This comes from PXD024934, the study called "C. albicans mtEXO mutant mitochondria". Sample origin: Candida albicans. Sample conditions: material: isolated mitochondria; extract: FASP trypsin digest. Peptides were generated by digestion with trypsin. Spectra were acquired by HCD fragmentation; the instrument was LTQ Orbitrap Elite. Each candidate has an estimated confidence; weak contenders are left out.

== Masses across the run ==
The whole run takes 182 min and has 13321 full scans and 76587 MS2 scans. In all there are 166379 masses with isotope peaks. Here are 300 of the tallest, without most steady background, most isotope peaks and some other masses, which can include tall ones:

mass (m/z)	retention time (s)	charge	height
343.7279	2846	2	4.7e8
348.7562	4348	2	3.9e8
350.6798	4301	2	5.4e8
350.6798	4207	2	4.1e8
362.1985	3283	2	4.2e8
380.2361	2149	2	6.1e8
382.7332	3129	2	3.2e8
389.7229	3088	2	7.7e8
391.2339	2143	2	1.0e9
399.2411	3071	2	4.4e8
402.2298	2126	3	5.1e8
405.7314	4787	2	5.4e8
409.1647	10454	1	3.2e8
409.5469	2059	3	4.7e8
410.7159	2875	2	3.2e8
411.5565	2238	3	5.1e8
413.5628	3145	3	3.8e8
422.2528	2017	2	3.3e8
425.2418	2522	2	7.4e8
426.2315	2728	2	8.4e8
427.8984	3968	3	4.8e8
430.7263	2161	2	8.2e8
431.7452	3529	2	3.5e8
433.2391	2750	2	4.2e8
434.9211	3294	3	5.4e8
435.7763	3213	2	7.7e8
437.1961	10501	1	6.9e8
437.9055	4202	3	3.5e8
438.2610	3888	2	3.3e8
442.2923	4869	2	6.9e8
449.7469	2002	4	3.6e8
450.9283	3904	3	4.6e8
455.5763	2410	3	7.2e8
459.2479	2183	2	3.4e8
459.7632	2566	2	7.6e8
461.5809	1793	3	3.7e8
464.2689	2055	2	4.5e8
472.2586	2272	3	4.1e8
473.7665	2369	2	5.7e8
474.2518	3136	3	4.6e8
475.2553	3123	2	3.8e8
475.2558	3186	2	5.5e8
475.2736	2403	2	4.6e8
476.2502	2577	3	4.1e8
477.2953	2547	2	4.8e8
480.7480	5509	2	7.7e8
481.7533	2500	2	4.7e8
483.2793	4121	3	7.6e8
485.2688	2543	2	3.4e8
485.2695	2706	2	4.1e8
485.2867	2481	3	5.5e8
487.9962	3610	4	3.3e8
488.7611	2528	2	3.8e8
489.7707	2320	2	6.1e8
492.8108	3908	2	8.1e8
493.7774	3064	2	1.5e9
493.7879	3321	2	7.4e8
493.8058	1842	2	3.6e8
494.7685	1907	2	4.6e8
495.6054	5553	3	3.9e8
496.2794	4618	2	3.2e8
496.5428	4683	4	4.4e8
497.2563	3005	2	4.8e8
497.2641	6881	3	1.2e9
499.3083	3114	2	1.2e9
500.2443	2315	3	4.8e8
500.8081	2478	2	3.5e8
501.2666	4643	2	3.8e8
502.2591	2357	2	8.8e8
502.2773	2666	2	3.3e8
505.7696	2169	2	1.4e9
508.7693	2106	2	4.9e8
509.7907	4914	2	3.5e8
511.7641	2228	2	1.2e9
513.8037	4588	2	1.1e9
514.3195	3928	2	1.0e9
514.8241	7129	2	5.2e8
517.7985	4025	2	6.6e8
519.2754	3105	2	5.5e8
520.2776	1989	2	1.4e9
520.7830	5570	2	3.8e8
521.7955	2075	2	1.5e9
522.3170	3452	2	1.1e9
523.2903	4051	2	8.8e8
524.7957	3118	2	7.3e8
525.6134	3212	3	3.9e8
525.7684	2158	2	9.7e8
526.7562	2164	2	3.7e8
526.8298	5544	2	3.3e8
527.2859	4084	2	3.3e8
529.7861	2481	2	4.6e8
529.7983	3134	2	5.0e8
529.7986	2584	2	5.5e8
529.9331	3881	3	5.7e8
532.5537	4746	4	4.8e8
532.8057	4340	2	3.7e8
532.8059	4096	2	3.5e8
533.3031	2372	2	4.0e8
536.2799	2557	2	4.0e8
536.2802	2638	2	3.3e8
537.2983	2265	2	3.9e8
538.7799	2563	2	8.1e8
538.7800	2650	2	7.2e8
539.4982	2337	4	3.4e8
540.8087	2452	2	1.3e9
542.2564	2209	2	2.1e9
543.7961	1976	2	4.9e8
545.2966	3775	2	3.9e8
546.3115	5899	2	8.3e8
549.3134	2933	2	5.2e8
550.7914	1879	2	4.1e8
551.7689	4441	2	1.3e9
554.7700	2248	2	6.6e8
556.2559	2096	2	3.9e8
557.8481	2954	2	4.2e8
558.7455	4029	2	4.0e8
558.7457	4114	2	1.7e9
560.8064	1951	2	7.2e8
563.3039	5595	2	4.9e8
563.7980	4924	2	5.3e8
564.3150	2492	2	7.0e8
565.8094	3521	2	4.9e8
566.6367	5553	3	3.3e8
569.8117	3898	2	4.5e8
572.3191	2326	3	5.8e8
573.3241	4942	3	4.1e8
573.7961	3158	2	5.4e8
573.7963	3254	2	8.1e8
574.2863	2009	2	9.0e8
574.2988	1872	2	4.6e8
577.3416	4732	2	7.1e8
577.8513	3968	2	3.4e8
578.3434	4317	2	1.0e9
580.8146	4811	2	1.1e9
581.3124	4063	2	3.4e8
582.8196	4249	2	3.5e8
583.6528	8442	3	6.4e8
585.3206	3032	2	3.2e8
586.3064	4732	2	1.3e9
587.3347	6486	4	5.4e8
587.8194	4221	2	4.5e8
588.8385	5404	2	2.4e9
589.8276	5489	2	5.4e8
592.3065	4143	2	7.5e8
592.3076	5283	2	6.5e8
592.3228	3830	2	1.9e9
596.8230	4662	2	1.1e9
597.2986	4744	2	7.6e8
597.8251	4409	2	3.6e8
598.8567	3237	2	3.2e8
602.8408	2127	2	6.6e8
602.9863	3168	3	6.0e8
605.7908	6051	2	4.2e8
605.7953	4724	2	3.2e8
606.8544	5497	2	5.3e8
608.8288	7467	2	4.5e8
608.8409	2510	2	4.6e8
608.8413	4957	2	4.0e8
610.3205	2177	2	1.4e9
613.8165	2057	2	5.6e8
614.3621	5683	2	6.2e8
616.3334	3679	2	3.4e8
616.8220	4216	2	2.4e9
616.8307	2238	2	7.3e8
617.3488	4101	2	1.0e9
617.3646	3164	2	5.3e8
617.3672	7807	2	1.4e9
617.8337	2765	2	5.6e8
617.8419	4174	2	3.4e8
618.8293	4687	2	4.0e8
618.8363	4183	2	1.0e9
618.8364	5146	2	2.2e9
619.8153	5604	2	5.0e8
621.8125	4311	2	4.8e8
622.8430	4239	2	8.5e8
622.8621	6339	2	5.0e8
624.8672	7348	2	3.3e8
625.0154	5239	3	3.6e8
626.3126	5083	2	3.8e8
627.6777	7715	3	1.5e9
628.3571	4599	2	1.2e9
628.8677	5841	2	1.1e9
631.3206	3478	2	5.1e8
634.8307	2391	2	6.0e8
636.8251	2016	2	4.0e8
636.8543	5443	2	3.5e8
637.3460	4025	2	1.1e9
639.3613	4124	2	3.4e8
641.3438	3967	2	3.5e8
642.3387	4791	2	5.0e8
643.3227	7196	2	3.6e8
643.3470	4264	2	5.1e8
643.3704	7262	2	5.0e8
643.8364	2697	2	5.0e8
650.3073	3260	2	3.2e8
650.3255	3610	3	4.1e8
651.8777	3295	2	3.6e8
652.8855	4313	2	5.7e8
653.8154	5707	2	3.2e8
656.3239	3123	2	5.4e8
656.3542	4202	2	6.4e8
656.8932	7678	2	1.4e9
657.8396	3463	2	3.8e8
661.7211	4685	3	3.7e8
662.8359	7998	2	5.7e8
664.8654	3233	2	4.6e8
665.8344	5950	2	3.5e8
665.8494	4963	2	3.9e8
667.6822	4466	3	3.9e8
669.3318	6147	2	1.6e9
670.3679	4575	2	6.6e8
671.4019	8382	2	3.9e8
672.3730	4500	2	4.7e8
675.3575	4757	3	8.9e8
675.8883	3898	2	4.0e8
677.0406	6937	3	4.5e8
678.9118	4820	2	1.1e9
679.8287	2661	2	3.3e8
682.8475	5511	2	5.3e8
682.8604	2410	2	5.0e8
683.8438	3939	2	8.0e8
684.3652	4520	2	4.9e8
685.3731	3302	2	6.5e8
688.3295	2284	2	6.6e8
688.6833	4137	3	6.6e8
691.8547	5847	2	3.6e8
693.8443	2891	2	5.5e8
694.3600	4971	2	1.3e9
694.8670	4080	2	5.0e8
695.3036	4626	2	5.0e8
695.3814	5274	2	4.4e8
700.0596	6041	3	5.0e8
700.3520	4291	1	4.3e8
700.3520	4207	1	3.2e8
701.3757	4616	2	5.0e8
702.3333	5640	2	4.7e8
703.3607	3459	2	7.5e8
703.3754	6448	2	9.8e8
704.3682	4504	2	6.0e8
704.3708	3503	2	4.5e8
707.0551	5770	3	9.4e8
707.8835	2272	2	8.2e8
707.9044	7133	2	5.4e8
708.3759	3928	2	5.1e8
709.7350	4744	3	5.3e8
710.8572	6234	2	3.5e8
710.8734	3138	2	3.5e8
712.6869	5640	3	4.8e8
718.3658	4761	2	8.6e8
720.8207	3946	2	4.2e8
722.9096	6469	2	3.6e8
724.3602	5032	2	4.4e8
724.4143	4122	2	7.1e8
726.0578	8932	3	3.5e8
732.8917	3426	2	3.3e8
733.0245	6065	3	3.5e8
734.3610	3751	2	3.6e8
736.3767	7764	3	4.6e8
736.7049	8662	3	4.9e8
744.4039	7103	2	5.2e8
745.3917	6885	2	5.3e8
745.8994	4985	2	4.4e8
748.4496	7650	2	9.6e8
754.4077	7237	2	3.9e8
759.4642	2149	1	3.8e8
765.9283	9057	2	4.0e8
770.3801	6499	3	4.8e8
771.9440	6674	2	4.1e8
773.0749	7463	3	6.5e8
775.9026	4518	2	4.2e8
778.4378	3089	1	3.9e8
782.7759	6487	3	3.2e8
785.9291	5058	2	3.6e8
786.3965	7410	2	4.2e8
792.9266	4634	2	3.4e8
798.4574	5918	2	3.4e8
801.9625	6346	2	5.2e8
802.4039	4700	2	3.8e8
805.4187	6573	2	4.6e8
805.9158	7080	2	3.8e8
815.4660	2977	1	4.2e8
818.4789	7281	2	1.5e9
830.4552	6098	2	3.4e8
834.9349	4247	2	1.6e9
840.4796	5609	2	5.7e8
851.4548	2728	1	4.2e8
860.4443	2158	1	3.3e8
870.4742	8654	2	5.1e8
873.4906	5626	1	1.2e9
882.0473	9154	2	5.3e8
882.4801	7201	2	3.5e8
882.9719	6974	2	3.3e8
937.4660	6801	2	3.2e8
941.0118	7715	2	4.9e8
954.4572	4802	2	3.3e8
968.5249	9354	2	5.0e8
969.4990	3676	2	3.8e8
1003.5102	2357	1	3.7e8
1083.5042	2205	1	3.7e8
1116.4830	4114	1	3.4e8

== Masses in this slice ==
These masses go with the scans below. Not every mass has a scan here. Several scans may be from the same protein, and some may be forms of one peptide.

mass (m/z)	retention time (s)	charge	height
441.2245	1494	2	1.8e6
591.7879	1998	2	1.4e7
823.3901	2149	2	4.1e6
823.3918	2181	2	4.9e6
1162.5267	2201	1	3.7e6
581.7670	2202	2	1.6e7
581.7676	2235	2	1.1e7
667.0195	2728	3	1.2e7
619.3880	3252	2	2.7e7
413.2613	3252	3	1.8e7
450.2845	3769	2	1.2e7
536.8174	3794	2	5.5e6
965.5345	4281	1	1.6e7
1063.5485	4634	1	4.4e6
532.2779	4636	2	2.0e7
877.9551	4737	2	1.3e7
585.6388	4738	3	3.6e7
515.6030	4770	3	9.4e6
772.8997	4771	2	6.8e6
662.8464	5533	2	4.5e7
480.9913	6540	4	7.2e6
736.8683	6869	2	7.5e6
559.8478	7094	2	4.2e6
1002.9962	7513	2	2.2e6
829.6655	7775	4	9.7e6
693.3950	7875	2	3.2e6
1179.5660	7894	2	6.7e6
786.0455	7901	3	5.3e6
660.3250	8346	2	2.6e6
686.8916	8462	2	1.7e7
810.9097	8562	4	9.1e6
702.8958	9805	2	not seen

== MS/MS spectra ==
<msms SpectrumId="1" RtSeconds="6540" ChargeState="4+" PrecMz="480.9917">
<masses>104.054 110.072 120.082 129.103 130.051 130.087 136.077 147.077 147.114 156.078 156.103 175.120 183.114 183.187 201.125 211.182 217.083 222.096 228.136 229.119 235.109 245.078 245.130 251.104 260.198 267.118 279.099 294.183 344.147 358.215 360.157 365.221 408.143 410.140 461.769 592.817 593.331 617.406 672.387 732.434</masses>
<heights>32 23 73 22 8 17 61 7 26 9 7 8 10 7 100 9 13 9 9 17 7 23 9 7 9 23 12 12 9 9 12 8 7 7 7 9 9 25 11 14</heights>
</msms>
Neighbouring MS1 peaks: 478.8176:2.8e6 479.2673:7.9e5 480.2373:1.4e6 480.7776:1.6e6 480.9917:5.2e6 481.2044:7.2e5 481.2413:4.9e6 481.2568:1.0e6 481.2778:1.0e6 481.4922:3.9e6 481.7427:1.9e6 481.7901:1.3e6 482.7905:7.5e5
Potential peptides:
1) MYDEVVFDHLHAVAFK (0.90)
Fragment assignments:
M immonium	104.054
H immonium	110.072
F immonium	120.082
y1-H2O	129.103
y1-NH3	130.087
Y immonium	136.077
y1	147.114
y3 2+	183.114
int(EV-CO)	201.125
int(DE-CO)	217.083
int(EV)	229.119
int(DE)	245.078
int(YD-CO)	251.104
a2	267.118
int(YD)	279.099
y2	294.183
int(DEV)	344.147
y3	365.221
int(YDE)	408.143
b3	410.140
y8 2+	461.769
y10 2+	592.817
y6	672.387

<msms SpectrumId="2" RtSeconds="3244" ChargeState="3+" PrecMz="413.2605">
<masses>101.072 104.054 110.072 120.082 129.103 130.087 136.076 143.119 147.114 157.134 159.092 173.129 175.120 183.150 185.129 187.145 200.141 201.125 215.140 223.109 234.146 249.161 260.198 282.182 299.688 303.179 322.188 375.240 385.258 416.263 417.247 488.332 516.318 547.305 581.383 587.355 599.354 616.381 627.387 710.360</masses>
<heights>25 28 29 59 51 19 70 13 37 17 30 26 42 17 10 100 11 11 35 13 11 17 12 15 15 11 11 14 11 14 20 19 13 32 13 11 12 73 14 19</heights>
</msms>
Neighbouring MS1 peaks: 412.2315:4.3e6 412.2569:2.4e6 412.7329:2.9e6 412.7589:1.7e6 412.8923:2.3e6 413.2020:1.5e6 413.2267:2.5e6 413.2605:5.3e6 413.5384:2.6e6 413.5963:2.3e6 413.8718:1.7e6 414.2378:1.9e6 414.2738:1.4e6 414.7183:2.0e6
Potential peptides:
1) GKPIALAAVGNVK (0.90)
Fragment assignments:
y1-H2O	129.103
y1-NH3	130.087
y1	147.114
b6-NH3 2+	282.182
y4	417.247
y5	516.318
y6	587.355

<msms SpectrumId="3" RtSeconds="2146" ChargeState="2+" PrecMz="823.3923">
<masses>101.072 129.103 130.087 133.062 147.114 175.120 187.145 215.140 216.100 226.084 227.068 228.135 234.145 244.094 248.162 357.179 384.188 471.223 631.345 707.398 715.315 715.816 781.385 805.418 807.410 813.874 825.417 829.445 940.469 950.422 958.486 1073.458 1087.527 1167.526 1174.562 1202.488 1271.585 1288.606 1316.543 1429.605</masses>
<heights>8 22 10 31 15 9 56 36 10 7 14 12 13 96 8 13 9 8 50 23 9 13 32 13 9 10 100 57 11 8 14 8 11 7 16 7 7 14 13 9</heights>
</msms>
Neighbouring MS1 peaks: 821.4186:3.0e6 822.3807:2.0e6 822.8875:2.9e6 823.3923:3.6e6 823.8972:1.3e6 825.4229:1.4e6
Potential peptides:
1) DQLNSEEPTPSAQTK at M+1 (0.99)
Fragment assignments:
Q immonium	101.072
y1-H2O	129.103
y1-NH3	130.087
y1	147.114
a2	216.100
b2-H2O	226.084
b2-NH3	227.068
int(LN)	228.135
b2	244.094
y2	248.162
b3	357.179
int(PSAQ)	384.188
b4	471.223
y6	631.345
y8	829.445
y9	958.486
y10	1087.527
y11	1174.562
y12-NH3	1271.585
y12	1288.606

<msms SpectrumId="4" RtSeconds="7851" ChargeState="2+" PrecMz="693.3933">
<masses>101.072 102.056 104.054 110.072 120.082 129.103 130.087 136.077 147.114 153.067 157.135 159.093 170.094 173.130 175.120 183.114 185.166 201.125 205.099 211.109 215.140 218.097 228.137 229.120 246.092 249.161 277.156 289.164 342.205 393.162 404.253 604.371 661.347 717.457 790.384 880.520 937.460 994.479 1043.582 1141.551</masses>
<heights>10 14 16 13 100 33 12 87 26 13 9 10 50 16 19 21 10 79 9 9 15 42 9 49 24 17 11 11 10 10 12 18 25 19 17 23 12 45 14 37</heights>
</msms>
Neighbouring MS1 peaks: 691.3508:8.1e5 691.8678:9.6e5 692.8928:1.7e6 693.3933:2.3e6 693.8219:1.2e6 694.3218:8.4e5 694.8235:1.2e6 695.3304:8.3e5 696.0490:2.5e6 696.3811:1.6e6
Potential peptides:
1) EVLYYLSLGSLK at M+1 (0.99)
Fragment assignments:
a1	102.056
y1-H2O	129.103
y1-NH3	130.087
Y immonium	136.077
y1	147.114
a2	201.125
b2-H2O	211.109
b2	229.120
b3	342.205
y4	404.253
y6	604.371
y7	717.457
y8	880.520
y9	1043.582

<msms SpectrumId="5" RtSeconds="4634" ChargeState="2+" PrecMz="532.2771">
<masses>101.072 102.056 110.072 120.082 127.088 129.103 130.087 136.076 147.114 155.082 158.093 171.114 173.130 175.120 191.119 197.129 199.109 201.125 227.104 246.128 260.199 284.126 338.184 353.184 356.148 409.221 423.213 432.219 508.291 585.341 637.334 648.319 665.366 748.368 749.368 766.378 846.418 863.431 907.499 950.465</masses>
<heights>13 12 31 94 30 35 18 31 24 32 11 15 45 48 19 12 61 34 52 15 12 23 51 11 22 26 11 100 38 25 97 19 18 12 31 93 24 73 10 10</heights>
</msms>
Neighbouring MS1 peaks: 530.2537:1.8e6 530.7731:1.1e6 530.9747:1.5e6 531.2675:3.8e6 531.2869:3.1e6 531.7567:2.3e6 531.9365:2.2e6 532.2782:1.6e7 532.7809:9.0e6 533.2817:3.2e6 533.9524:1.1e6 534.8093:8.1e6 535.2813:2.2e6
Potential peptides:
1) LSPEEVFSR (0.99)
Fragment assignments:
E immonium	102.056
F immonium	120.082
y1-NH3	158.093
a2	173.130
y1	175.120
int(PE-CO)	199.109
b2	201.125
int(PE)	227.104
int(PEE)	356.148
y3	409.221
y7-H2O 2+	423.213
y7 2+	432.219
y4	508.291
y5	637.334
y6-H2O	748.368
y6	766.378
y7	863.431
y8	950.465

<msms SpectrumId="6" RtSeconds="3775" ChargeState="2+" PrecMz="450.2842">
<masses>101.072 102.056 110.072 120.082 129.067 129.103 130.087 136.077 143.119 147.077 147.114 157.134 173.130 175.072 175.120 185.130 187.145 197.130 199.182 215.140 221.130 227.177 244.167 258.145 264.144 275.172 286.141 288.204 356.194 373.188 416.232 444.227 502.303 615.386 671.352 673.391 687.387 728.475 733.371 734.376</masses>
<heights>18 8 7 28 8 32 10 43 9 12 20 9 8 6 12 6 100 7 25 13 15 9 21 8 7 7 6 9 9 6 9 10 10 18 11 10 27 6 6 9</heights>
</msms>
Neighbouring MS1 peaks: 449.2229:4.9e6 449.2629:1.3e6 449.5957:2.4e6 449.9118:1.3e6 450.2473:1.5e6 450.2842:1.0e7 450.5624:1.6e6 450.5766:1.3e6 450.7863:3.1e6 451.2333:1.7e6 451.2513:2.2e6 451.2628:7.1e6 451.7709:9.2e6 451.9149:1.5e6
Potential peptides:
1) LLVDAIQK (0.90)
Fragment assignments:
Q immonium	101.072
y1-H2O	129.103
y1-NH3	130.087
y1	147.114
a2	199.182
b2	227.177
y2-NH3	258.145
y2	275.172
y6	673.391

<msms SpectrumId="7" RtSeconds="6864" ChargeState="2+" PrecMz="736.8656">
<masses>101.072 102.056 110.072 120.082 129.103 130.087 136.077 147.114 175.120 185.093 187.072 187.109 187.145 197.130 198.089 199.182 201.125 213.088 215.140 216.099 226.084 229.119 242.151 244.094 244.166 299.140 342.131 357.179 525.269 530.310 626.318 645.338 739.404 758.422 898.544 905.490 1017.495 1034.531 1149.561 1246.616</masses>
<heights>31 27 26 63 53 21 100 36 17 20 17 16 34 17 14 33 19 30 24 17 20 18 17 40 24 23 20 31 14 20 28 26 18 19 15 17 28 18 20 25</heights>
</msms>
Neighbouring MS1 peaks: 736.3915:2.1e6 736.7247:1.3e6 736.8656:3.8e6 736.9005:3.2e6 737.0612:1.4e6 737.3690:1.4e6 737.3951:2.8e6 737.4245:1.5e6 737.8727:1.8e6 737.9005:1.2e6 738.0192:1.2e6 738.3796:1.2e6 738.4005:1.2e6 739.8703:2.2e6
Potential peptides:
1) QDLVDYITTNYK (0.90)
Fragment assignments:
a1	101.072
y1-H2O	129.103
y1-NH3	130.087
Y immonium	136.077
y1	147.114
a2	216.099
b2-H2O	226.084
b2	244.094
b3	357.179
y4	525.269
y5	626.318
y6	739.404
y8	1017.495
Probable second peptide in the scan: LIPDEFIDQINR, 2+, precursor 736.90. Ions: y1 175.120, y4 530.310, y5 645.338, y6 758.422, y7 905.490, y8 1034.531, y9 1149.561, y10 1246.616

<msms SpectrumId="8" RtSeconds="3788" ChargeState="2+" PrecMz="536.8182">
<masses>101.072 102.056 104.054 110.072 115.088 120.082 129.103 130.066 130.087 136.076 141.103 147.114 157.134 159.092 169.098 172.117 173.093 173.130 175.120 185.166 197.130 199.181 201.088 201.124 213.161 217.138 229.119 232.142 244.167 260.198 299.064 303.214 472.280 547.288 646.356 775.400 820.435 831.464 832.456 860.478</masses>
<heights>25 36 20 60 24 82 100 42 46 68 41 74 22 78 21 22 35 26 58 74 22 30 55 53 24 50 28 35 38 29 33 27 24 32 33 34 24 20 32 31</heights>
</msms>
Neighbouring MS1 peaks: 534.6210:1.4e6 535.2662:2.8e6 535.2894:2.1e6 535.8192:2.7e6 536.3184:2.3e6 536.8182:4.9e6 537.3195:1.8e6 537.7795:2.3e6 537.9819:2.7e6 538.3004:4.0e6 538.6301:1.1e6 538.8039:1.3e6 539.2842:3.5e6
Potential peptides:
1) IVTSISPDIK (0.80)
Fragment assignments:
y1-H2O	129.103
y1-NH3	130.087
y1	147.114
a2	185.166
b2	213.161
y2	260.198
y4	472.280
y8	860.478

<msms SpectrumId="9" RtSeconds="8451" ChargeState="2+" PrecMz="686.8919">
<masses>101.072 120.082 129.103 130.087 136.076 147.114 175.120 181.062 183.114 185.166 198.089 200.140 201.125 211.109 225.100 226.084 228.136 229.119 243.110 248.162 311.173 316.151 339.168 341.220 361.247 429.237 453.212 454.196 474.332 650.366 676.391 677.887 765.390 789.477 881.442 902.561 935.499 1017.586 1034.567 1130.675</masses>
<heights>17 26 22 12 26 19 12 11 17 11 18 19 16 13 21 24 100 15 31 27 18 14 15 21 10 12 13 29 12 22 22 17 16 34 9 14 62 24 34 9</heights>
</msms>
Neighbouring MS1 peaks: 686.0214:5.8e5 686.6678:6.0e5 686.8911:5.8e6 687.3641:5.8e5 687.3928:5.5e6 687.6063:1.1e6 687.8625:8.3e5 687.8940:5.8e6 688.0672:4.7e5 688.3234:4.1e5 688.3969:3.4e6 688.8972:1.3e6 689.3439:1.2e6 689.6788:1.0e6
Potential peptides:
1) QNIDILSDLLTK (0.99)
Fragment assignments:
a1	101.072
y1-H2O	129.103
y1-NH3	130.087
y1	147.114
int(LS-H2O)	183.114
int(NI-CO)	200.140
int(LS)	201.125
b2-H2O	225.100
b2-NH3	226.084
int(NI)	228.136
int(ID)	229.119
b2	243.110
y2	248.162
int(LSD)	316.151
b3-NH3	339.168
y3	361.247
int(DILS)	429.237
b4-H2O	453.212
b4-NH3	454.196
y4	474.332
y6	676.391
prec-H2O 2+	677.887
y7	789.477
b8-H2O	881.442
y8	902.561
y9	1017.586
y10	1130.675

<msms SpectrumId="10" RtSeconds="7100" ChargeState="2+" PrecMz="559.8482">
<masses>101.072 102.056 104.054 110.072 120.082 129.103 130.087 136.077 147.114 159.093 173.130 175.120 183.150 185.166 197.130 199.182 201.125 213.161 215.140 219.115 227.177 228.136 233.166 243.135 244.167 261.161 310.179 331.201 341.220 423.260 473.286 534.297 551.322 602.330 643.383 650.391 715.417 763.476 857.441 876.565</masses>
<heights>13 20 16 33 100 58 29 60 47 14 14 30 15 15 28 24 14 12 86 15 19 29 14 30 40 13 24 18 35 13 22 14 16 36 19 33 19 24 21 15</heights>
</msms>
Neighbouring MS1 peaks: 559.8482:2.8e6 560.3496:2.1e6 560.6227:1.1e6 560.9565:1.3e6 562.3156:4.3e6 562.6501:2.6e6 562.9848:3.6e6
Potential peptides:
1) ELLLVQLYK (0.99)
Fragment assignments:
Q immonium	101.072
a1	102.056
y1-H2O	129.103
y1-NH3	130.087
Y immonium	136.077
y1	147.114
a2	215.140
b2	243.135
y2	310.179
int(LVQ)	341.220
y3	423.260
y4-NH3	534.297
y4	551.322
y5	650.391
y6	763.476
y7	876.565

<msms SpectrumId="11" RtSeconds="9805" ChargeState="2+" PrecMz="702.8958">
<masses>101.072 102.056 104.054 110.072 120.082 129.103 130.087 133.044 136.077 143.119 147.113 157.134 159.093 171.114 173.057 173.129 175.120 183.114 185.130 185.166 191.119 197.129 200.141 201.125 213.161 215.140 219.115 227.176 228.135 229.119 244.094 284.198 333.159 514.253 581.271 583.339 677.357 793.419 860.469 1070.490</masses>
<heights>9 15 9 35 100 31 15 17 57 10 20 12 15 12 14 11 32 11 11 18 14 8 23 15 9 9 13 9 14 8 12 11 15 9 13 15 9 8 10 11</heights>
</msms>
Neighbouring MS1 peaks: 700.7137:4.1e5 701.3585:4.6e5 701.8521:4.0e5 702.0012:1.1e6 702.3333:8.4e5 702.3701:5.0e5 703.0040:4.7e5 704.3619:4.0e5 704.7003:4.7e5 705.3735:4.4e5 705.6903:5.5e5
Potential peptides:
1) FANLVDLVDAISK (0.90)
Fragment assignments:
F immonium	120.082
y1-H2O	129.103
y1-NH3	130.087
y1	147.113
a2	191.119
b2	219.115
b3	333.159
y8	860.469

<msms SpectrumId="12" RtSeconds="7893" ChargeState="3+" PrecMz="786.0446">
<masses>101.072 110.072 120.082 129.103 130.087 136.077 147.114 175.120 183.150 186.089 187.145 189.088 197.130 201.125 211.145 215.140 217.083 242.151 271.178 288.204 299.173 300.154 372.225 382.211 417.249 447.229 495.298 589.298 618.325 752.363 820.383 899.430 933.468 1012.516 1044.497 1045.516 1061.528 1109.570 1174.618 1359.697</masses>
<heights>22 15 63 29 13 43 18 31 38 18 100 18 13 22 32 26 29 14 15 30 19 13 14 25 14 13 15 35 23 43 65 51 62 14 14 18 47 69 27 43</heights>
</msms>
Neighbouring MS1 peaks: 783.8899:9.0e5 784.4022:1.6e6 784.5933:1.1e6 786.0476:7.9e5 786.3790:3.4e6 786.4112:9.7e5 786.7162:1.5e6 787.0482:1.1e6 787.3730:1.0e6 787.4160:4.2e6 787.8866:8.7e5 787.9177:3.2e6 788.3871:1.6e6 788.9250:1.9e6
Potential peptides:
1) SEEPFNQSGGTLPLFYGDEIR (0.90)
Fragment assignments:
Q immonium	101.072
F immonium	120.082
Y immonium	136.077
y1	175.120
int(LP-CO)	183.150
int(TL-CO)	187.145
a2	189.088
int(TL-H2O)	197.130
int(LP)	211.145
int(TL)	215.140
b2	217.083
y2-NH3	271.178
y2	288.204
y3	417.249
y5	589.298
y6	752.363
y7	899.430
y8	1012.516
y19-H2O 2+	1061.528
y9	1109.570

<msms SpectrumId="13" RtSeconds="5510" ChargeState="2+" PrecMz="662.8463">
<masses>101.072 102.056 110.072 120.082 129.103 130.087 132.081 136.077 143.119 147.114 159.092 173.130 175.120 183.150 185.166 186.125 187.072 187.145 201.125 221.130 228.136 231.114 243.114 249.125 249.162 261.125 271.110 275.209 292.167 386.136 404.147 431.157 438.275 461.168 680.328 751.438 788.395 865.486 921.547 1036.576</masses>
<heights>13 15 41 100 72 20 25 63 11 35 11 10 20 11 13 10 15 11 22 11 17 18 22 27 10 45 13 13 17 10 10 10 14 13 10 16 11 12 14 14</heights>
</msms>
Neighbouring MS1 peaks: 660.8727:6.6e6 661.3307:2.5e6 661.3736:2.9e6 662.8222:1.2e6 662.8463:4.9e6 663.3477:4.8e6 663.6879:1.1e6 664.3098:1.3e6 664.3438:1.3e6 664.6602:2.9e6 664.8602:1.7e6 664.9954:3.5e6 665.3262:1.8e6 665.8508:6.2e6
Potential peptides: no confident match

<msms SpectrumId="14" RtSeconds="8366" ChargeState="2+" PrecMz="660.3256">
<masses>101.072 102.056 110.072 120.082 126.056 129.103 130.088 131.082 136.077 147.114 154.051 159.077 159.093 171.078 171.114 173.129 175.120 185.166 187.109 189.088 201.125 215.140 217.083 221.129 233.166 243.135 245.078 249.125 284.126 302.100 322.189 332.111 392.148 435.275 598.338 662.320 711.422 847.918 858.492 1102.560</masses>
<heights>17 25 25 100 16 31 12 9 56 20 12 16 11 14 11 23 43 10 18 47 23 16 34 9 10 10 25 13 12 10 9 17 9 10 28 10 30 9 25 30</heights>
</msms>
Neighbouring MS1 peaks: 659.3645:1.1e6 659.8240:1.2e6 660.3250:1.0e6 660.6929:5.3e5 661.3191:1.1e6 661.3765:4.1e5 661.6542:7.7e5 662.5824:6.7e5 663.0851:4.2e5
Potential peptides:
1) SEDEFLYLFR at M+1 (0.99)
Fragment assignments:
E immonium	102.056
F immonium	120.082
Y immonium	136.077
y1	175.120
a2	189.088
b2	217.083
int(ED)	245.078
y2	322.189
b3	332.111
int(DEF)	392.148
y3	435.275
y4	598.338
y5	711.422
y6	858.492
y8	1102.560

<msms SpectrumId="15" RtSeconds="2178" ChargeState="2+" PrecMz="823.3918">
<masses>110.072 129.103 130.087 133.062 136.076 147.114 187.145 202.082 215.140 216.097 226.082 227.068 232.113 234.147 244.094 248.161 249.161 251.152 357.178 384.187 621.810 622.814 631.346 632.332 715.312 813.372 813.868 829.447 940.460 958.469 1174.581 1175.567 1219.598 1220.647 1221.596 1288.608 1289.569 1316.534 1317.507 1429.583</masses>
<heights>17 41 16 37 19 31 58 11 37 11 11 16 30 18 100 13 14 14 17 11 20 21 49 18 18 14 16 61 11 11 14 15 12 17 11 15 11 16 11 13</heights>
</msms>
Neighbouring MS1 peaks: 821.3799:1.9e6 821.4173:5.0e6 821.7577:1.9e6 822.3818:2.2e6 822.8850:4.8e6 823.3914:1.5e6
Potential peptides:
1) DQLNSEEPTPSAQTK at M+1 (0.99)
Fragment assignments:
y1-H2O	129.103
y1-NH3	130.087
y1	147.114
int(NS)	202.082
a2	216.097
b2-H2O	226.082
b2-NH3	227.068
b2	244.094
y2	248.161
b3	357.178
int(PSAQ)	384.187
y6	631.346
y8	829.447
y12	1288.608

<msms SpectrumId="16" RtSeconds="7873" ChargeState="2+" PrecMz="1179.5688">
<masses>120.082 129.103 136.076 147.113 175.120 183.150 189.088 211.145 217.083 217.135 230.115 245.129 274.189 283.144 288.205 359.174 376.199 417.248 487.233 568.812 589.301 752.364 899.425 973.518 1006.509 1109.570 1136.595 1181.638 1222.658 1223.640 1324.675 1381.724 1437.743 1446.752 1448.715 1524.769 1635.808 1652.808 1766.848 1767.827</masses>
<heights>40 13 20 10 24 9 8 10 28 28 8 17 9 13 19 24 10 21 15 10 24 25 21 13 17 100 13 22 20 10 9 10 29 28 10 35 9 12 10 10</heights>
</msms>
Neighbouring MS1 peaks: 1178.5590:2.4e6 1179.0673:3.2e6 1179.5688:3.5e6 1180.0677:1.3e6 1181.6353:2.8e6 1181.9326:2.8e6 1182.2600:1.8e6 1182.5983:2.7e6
Potential peptides:
1) SEEPFNQSGGTLPLFYGDEIR at M+2 (0.95)
Fragment assignments:
F immonium	120.082
Y immonium	136.076
y1	175.120
int(LP-CO)	183.150
a2	189.088
int(LP)	211.145
b2	217.083
int(PF-CO)	217.135
int(PF)	245.129
y2	288.205
int(PFN)	359.174
y3	417.248
int(PFNQ)	487.233
y5	589.301
y6	752.364
y7	899.425
y9	1109.570
y10	1222.658
y13	1437.743
y14	1524.769
y15-NH3	1635.808
y15	1652.808
y16	1766.848
b16	1767.827

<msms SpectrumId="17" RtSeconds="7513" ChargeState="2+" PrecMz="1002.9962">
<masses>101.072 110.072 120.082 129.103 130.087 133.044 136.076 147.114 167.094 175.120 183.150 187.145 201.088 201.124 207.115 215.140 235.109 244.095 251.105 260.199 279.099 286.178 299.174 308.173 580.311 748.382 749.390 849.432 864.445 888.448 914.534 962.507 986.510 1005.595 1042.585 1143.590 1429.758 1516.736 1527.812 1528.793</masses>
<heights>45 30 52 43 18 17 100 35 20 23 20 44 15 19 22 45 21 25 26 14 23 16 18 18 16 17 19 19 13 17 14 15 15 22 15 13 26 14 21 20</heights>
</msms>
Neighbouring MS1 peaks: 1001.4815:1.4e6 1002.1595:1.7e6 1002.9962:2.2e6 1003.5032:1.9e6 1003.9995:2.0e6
Potential peptides:
1) TLAEC[Carbamidomethyl]PITMVSLYQSYK at M+1 (0.55)
2) YAQDPSSLSEYEYLVLK (0.25)
The fragments do not clearly separate these candidates.
Fragment assignments (best match):
Q immonium	101.072
y1-H2O	129.103
y1-NH3	130.087
C(cam) immonium	133.044
Y immonium	136.076
y1	147.114
a2	187.145
b2	215.140
b3	286.178
y7	888.448
y12	1429.758

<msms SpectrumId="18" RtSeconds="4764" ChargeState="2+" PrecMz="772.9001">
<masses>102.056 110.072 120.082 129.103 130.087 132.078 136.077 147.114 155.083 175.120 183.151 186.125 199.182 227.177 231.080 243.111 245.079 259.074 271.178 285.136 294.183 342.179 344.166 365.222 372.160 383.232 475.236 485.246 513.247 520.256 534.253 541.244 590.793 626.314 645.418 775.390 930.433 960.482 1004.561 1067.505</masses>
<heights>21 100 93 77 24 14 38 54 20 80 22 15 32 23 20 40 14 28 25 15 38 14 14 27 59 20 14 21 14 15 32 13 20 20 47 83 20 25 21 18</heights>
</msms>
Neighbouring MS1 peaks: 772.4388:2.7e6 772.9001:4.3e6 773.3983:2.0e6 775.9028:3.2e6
Potential peptides:
1) SSGTAHFLEHLAFK (0.90)
Fragment assignments:
E immonium	102.056
H immonium	110.072
F immonium	120.082
y1-H2O	129.103
y1-NH3	130.087
y1	147.114
y2	294.183
y3	365.222
a6	513.247
b10 2+	534.253
b6	541.244
b11 2+	590.793
b12 2+	626.314
b9	930.433
y8	1004.561
b10	1067.505

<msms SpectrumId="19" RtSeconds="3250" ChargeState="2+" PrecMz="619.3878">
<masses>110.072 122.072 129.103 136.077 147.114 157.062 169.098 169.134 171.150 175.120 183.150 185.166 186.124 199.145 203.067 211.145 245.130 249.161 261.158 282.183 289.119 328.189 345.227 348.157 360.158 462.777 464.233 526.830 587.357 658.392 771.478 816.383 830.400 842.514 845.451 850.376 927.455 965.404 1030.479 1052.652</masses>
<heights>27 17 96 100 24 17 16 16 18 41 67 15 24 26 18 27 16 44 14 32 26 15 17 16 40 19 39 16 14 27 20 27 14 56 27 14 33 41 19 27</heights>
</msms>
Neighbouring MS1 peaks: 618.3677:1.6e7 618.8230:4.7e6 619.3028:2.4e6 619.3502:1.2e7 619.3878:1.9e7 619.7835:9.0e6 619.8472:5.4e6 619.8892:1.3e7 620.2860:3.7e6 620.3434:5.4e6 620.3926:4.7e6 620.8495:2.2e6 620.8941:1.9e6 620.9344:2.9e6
Potential peptides:
1) GKPIALAAVGNVK (0.99)
Fragment assignments:
y1-H2O	129.103
y1	147.114
b2-NH3	169.098
b2	186.124
b6-NH3 2+	282.183
y11 2+	526.830
y6	587.357
y7	658.392
y8	771.478
y9	842.514
y11	1052.652

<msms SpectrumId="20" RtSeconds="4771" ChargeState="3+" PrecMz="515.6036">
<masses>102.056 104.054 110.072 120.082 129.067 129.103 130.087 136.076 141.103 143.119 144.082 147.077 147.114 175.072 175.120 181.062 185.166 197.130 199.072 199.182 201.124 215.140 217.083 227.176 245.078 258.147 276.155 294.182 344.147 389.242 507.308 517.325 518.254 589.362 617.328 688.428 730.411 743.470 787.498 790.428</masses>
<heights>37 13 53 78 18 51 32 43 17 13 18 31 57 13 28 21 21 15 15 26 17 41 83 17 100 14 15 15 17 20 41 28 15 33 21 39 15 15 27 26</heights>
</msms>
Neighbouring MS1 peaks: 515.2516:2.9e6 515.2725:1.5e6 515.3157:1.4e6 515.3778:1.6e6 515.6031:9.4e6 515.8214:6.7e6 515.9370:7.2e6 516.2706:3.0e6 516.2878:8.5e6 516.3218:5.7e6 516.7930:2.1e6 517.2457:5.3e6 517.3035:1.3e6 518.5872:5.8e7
Potential peptides:
1) SSGTAHFLEHLAFK (0.60)
Fragment assignments:
E immonium	102.056
H immonium	110.072
F immonium	120.082
y1-H2O	129.103
y1-NH3	130.087
a2	147.077
y1	147.114
b2	175.072
y2	294.182
Probable second peptide in the scan: DEVVSILEK, 2+, precursor 516.29. Ions: b2 245.078, y2 276.155, b3 344.147, y3 389.242, y6 688.428, y7 787.498

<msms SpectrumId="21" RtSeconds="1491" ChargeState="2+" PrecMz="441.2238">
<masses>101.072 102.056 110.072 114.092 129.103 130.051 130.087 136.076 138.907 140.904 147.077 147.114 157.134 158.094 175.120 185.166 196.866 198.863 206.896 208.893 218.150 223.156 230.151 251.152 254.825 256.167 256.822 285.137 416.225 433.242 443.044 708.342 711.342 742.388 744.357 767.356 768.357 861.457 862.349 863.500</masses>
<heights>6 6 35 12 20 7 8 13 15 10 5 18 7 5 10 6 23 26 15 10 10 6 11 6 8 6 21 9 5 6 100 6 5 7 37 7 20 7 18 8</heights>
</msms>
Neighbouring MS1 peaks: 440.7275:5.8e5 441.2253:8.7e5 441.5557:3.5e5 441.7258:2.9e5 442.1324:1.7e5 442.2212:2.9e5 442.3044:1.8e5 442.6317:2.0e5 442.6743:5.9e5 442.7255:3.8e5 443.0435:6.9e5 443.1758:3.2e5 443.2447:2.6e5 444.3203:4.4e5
Potential peptides:
1) IGDYTNAK (0.90)
Fragment assignments:
y1-H2O	129.103
y1-NH3	130.087
Y immonium	136.076
y1	147.114
y2	218.150
y4	433.242
y7	768.357

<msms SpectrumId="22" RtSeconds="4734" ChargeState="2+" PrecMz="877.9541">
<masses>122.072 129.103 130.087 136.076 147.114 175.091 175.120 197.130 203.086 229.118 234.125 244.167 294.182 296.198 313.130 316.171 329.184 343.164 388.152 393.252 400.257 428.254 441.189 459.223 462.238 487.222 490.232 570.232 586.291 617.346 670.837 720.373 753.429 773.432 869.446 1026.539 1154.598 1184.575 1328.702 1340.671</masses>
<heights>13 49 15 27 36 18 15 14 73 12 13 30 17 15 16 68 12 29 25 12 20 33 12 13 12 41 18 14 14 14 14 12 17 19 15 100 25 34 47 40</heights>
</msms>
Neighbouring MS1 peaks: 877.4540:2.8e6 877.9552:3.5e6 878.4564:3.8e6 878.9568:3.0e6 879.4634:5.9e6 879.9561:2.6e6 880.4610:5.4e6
Potential peptides:
1) MALVGVGC[Carbamidomethyl]VDHQELVK (0.90)
Fragment assignments:
y1-H2O	129.103
y1-NH3	130.087
y1	147.114
a2	175.091
b2	203.086
b3	316.171
y12 2+	670.837
y13 2+	720.373
y6	753.429
prec-NH3 2+	869.446
y10	1184.575
y12	1340.671

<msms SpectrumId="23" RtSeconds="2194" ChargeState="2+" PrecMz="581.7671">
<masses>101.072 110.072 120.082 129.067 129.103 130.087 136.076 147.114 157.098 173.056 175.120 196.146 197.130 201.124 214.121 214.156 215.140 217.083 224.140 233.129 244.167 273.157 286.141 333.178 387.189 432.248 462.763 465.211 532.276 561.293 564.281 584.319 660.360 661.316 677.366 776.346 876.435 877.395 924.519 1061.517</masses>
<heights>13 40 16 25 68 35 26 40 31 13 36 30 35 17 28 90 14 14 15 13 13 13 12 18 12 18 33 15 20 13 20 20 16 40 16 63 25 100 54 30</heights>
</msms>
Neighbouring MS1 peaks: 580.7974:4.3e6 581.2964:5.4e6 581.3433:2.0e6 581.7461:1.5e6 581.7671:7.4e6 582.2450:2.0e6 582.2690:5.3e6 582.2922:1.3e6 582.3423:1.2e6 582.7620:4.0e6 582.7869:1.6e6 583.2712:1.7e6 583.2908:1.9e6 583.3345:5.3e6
Potential peptides:
1) GDITDEEVER (0.99)
Fragment assignments:
b2	173.056
y1	175.120
b3	286.141
b4	387.189
y4	532.276
y5	661.316
y6	776.346
y7	877.395

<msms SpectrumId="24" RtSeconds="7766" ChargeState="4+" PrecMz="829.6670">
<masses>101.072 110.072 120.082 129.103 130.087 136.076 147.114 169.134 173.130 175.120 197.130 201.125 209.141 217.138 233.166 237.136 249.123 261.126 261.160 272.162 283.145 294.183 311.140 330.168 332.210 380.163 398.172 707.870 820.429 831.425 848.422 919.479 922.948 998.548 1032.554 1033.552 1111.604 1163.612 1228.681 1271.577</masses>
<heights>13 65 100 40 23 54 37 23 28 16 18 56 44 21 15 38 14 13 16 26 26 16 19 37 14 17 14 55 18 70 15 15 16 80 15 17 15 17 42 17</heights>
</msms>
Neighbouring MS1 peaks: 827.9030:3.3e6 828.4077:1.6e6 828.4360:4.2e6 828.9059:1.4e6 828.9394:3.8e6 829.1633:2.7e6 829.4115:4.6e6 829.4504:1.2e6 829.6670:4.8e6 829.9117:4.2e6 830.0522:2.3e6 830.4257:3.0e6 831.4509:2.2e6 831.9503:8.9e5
Potential peptides:
1) HVILQESDEVDKMYDEVVFDHLHAVAFK at M+2 (0.60)
Fragment assignments:
Q immonium	101.072
H immonium	110.072
F immonium	120.082
y1-H2O	129.103
y1-NH3	130.087
Y immonium	136.076
y1	147.114
a2	209.141
b2	237.136
y2	294.183
b3-H2O	332.210

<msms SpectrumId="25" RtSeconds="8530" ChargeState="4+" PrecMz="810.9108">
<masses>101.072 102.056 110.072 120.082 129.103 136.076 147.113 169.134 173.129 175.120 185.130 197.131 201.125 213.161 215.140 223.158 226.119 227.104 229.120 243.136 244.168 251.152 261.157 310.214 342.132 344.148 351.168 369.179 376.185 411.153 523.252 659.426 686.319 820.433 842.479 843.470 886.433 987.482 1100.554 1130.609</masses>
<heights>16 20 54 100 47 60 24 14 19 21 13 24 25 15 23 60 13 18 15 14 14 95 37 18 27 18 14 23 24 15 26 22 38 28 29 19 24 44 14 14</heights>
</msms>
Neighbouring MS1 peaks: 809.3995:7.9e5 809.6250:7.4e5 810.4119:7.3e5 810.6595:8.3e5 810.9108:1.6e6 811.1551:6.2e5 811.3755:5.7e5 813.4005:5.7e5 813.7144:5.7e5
Potential peptides: unidentified

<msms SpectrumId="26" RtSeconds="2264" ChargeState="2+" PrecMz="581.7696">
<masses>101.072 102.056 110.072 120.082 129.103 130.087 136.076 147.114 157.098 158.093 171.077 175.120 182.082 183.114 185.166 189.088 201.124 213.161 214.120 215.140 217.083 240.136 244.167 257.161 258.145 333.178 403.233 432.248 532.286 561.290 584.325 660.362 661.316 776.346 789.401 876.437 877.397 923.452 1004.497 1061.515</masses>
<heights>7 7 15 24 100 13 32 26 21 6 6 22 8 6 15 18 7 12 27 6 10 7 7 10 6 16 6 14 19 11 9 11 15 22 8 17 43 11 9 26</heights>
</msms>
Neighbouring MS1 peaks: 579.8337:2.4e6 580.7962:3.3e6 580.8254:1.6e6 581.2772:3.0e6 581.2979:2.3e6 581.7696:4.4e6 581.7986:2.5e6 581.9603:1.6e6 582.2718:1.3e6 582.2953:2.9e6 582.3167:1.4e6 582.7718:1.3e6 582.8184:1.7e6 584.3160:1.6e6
The same precursor as scan 23. Shared peaks include that scan's y1, y5, y6 and y7.
Potential peptides:
1) GDITDEEVER (0.99)
Fragment assignments:
E immonium	102.056
y1-NH3	158.093
y1	175.120
a3	258.145
y3	403.233
y5	661.316
y6	776.346
y7	877.397

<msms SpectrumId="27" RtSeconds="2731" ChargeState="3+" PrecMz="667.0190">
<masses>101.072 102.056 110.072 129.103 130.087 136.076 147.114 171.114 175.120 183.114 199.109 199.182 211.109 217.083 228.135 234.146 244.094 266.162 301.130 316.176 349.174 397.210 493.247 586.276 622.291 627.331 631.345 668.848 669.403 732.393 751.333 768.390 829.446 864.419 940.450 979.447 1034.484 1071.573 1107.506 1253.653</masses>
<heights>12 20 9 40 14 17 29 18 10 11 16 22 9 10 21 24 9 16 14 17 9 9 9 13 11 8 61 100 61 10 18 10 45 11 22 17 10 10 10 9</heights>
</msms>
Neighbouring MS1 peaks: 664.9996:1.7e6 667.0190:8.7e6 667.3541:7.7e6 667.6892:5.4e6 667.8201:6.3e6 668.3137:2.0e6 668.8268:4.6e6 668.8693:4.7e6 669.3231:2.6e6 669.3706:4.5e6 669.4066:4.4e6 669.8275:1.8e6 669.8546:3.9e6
Potential peptides:
1) ILKDQLNSEEPTPSAQTK (0.60)
Fragment assignments:
Q immonium	101.072
E immonium	102.056
y1-H2O	129.103
y1-NH3	130.087
y1	147.114
a2	199.182
y6 2+	316.176
y6	631.345
y7	732.393
b14-NH3 2+	768.390
y8	829.446
Probable second peptide in the scan: LNQDLEEMQSK, 2+, precursor 667.82. Ions: b2 228.135, y2 234.146, y4 493.247, y5 622.291, y6 751.333, y7 864.419, y8 979.447, y9 1107.506

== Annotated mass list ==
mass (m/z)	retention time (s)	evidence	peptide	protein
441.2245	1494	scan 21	IGDYTNAK	FIS1
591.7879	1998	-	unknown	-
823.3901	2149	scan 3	DQLNSEEPTPSAQTK at M+1	FIS1
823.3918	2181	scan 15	DQLNSEEPTPSAQTK at M+1	FIS1
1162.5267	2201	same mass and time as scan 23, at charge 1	GDITDEEVER	MAS1
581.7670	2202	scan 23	GDITDEEVER	MAS1
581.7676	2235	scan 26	GDITDEEVER	MAS1
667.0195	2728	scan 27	ILKDQLNSEEPTPSAQTK (uncertain)	FIS1, if the peptide is right
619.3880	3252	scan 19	GKPIALAAVGNVK	MAS1
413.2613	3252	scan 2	GKPIALAAVGNVK	MAS1
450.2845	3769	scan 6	LLVDAIQK	MAS1
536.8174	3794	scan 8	IVTSISPDIK (uncertain)	TRA1, if the peptide is right
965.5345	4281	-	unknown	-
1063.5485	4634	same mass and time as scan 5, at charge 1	LSPEEVFSR	MAS1
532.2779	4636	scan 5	LSPEEVFSR	MAS1
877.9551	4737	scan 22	MALVGVGC[Carbamidomethyl]VDHQELVK	MAS1
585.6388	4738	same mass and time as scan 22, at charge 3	MALVGVGC[Carbamidomethyl]VDHQELVK	MAS1
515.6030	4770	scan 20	SSGTAHFLEHLAFK (uncertain)	MAS1, if the peptide is right
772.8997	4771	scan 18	SSGTAHFLEHLAFK	MAS1
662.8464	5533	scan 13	unknown	-
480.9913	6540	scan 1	MYDEVVFDHLHAVAFK	MAS1
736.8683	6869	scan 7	QDLVDYITTNYK	MAS1
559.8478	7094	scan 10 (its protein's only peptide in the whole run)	ELLLVQLYK	Interferon-related developmental regulator N-terminal domain-containing protein (A0A1D8PDV1) (rests on one peptide)
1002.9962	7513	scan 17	TLAEC[Carbamidomethyl]PITMVSLYQSYK at M+1 (uncertain)	TRA1, if the peptide is right
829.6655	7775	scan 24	HVILQESDEVDKMYDEVVFDHLHAVAFK at M+2 (uncertain)	MAS1, if the peptide is right
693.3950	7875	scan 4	EVLYYLSLGSLK at M+1	FIS1
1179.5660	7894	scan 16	SEEPFNQSGGTLPLFYGDEIR at M+2	MAS1
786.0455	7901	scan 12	SEEPFNQSGGTLPLFYGDEIR	MAS1
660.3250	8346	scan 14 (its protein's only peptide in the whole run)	SEDEFLYLFR at M+1	Interferon-related developmental regulator N-terminal domain-containing protein (A0A1D8PDV1) (rests on one peptide)
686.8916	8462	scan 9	QNIDILSDLLTK	MAS1
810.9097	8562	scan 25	unknown	-
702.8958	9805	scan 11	FANLVDLVDAISK	TRA1

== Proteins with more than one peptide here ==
- Scans 1, 2, 5, 6, 7, 9, 12, 16, 18, 19, 22, 23 and 26: 10 peptides of mitochondrial processing peptidase (MAS1, A0A1D8PCY8). These scans cover residues 69-82, 125-136, 161-176, 197-208, 212-227, 239-259, 356-363, 371-380, 414-422 and 441-453 of its 467 residues. Scans 20 and 24 may belong here too.
- Scans 3, 4, 15 and 21: 3 peptides of Mitochondrial fission 1 protein (FIS1, Q5AFF7). These scans cover residues 27-41 and 77-96 of its 154 residues. Scan 27 may belong here too.
- Scans 10 and 14: 2 peptides of Interferon-related developmental regulator N-terminal domain-containing protein (CAALFM_C106660WA, A0A1D8PDV1). These scans cover residues 120-128 and 168-177 of its 566 residues.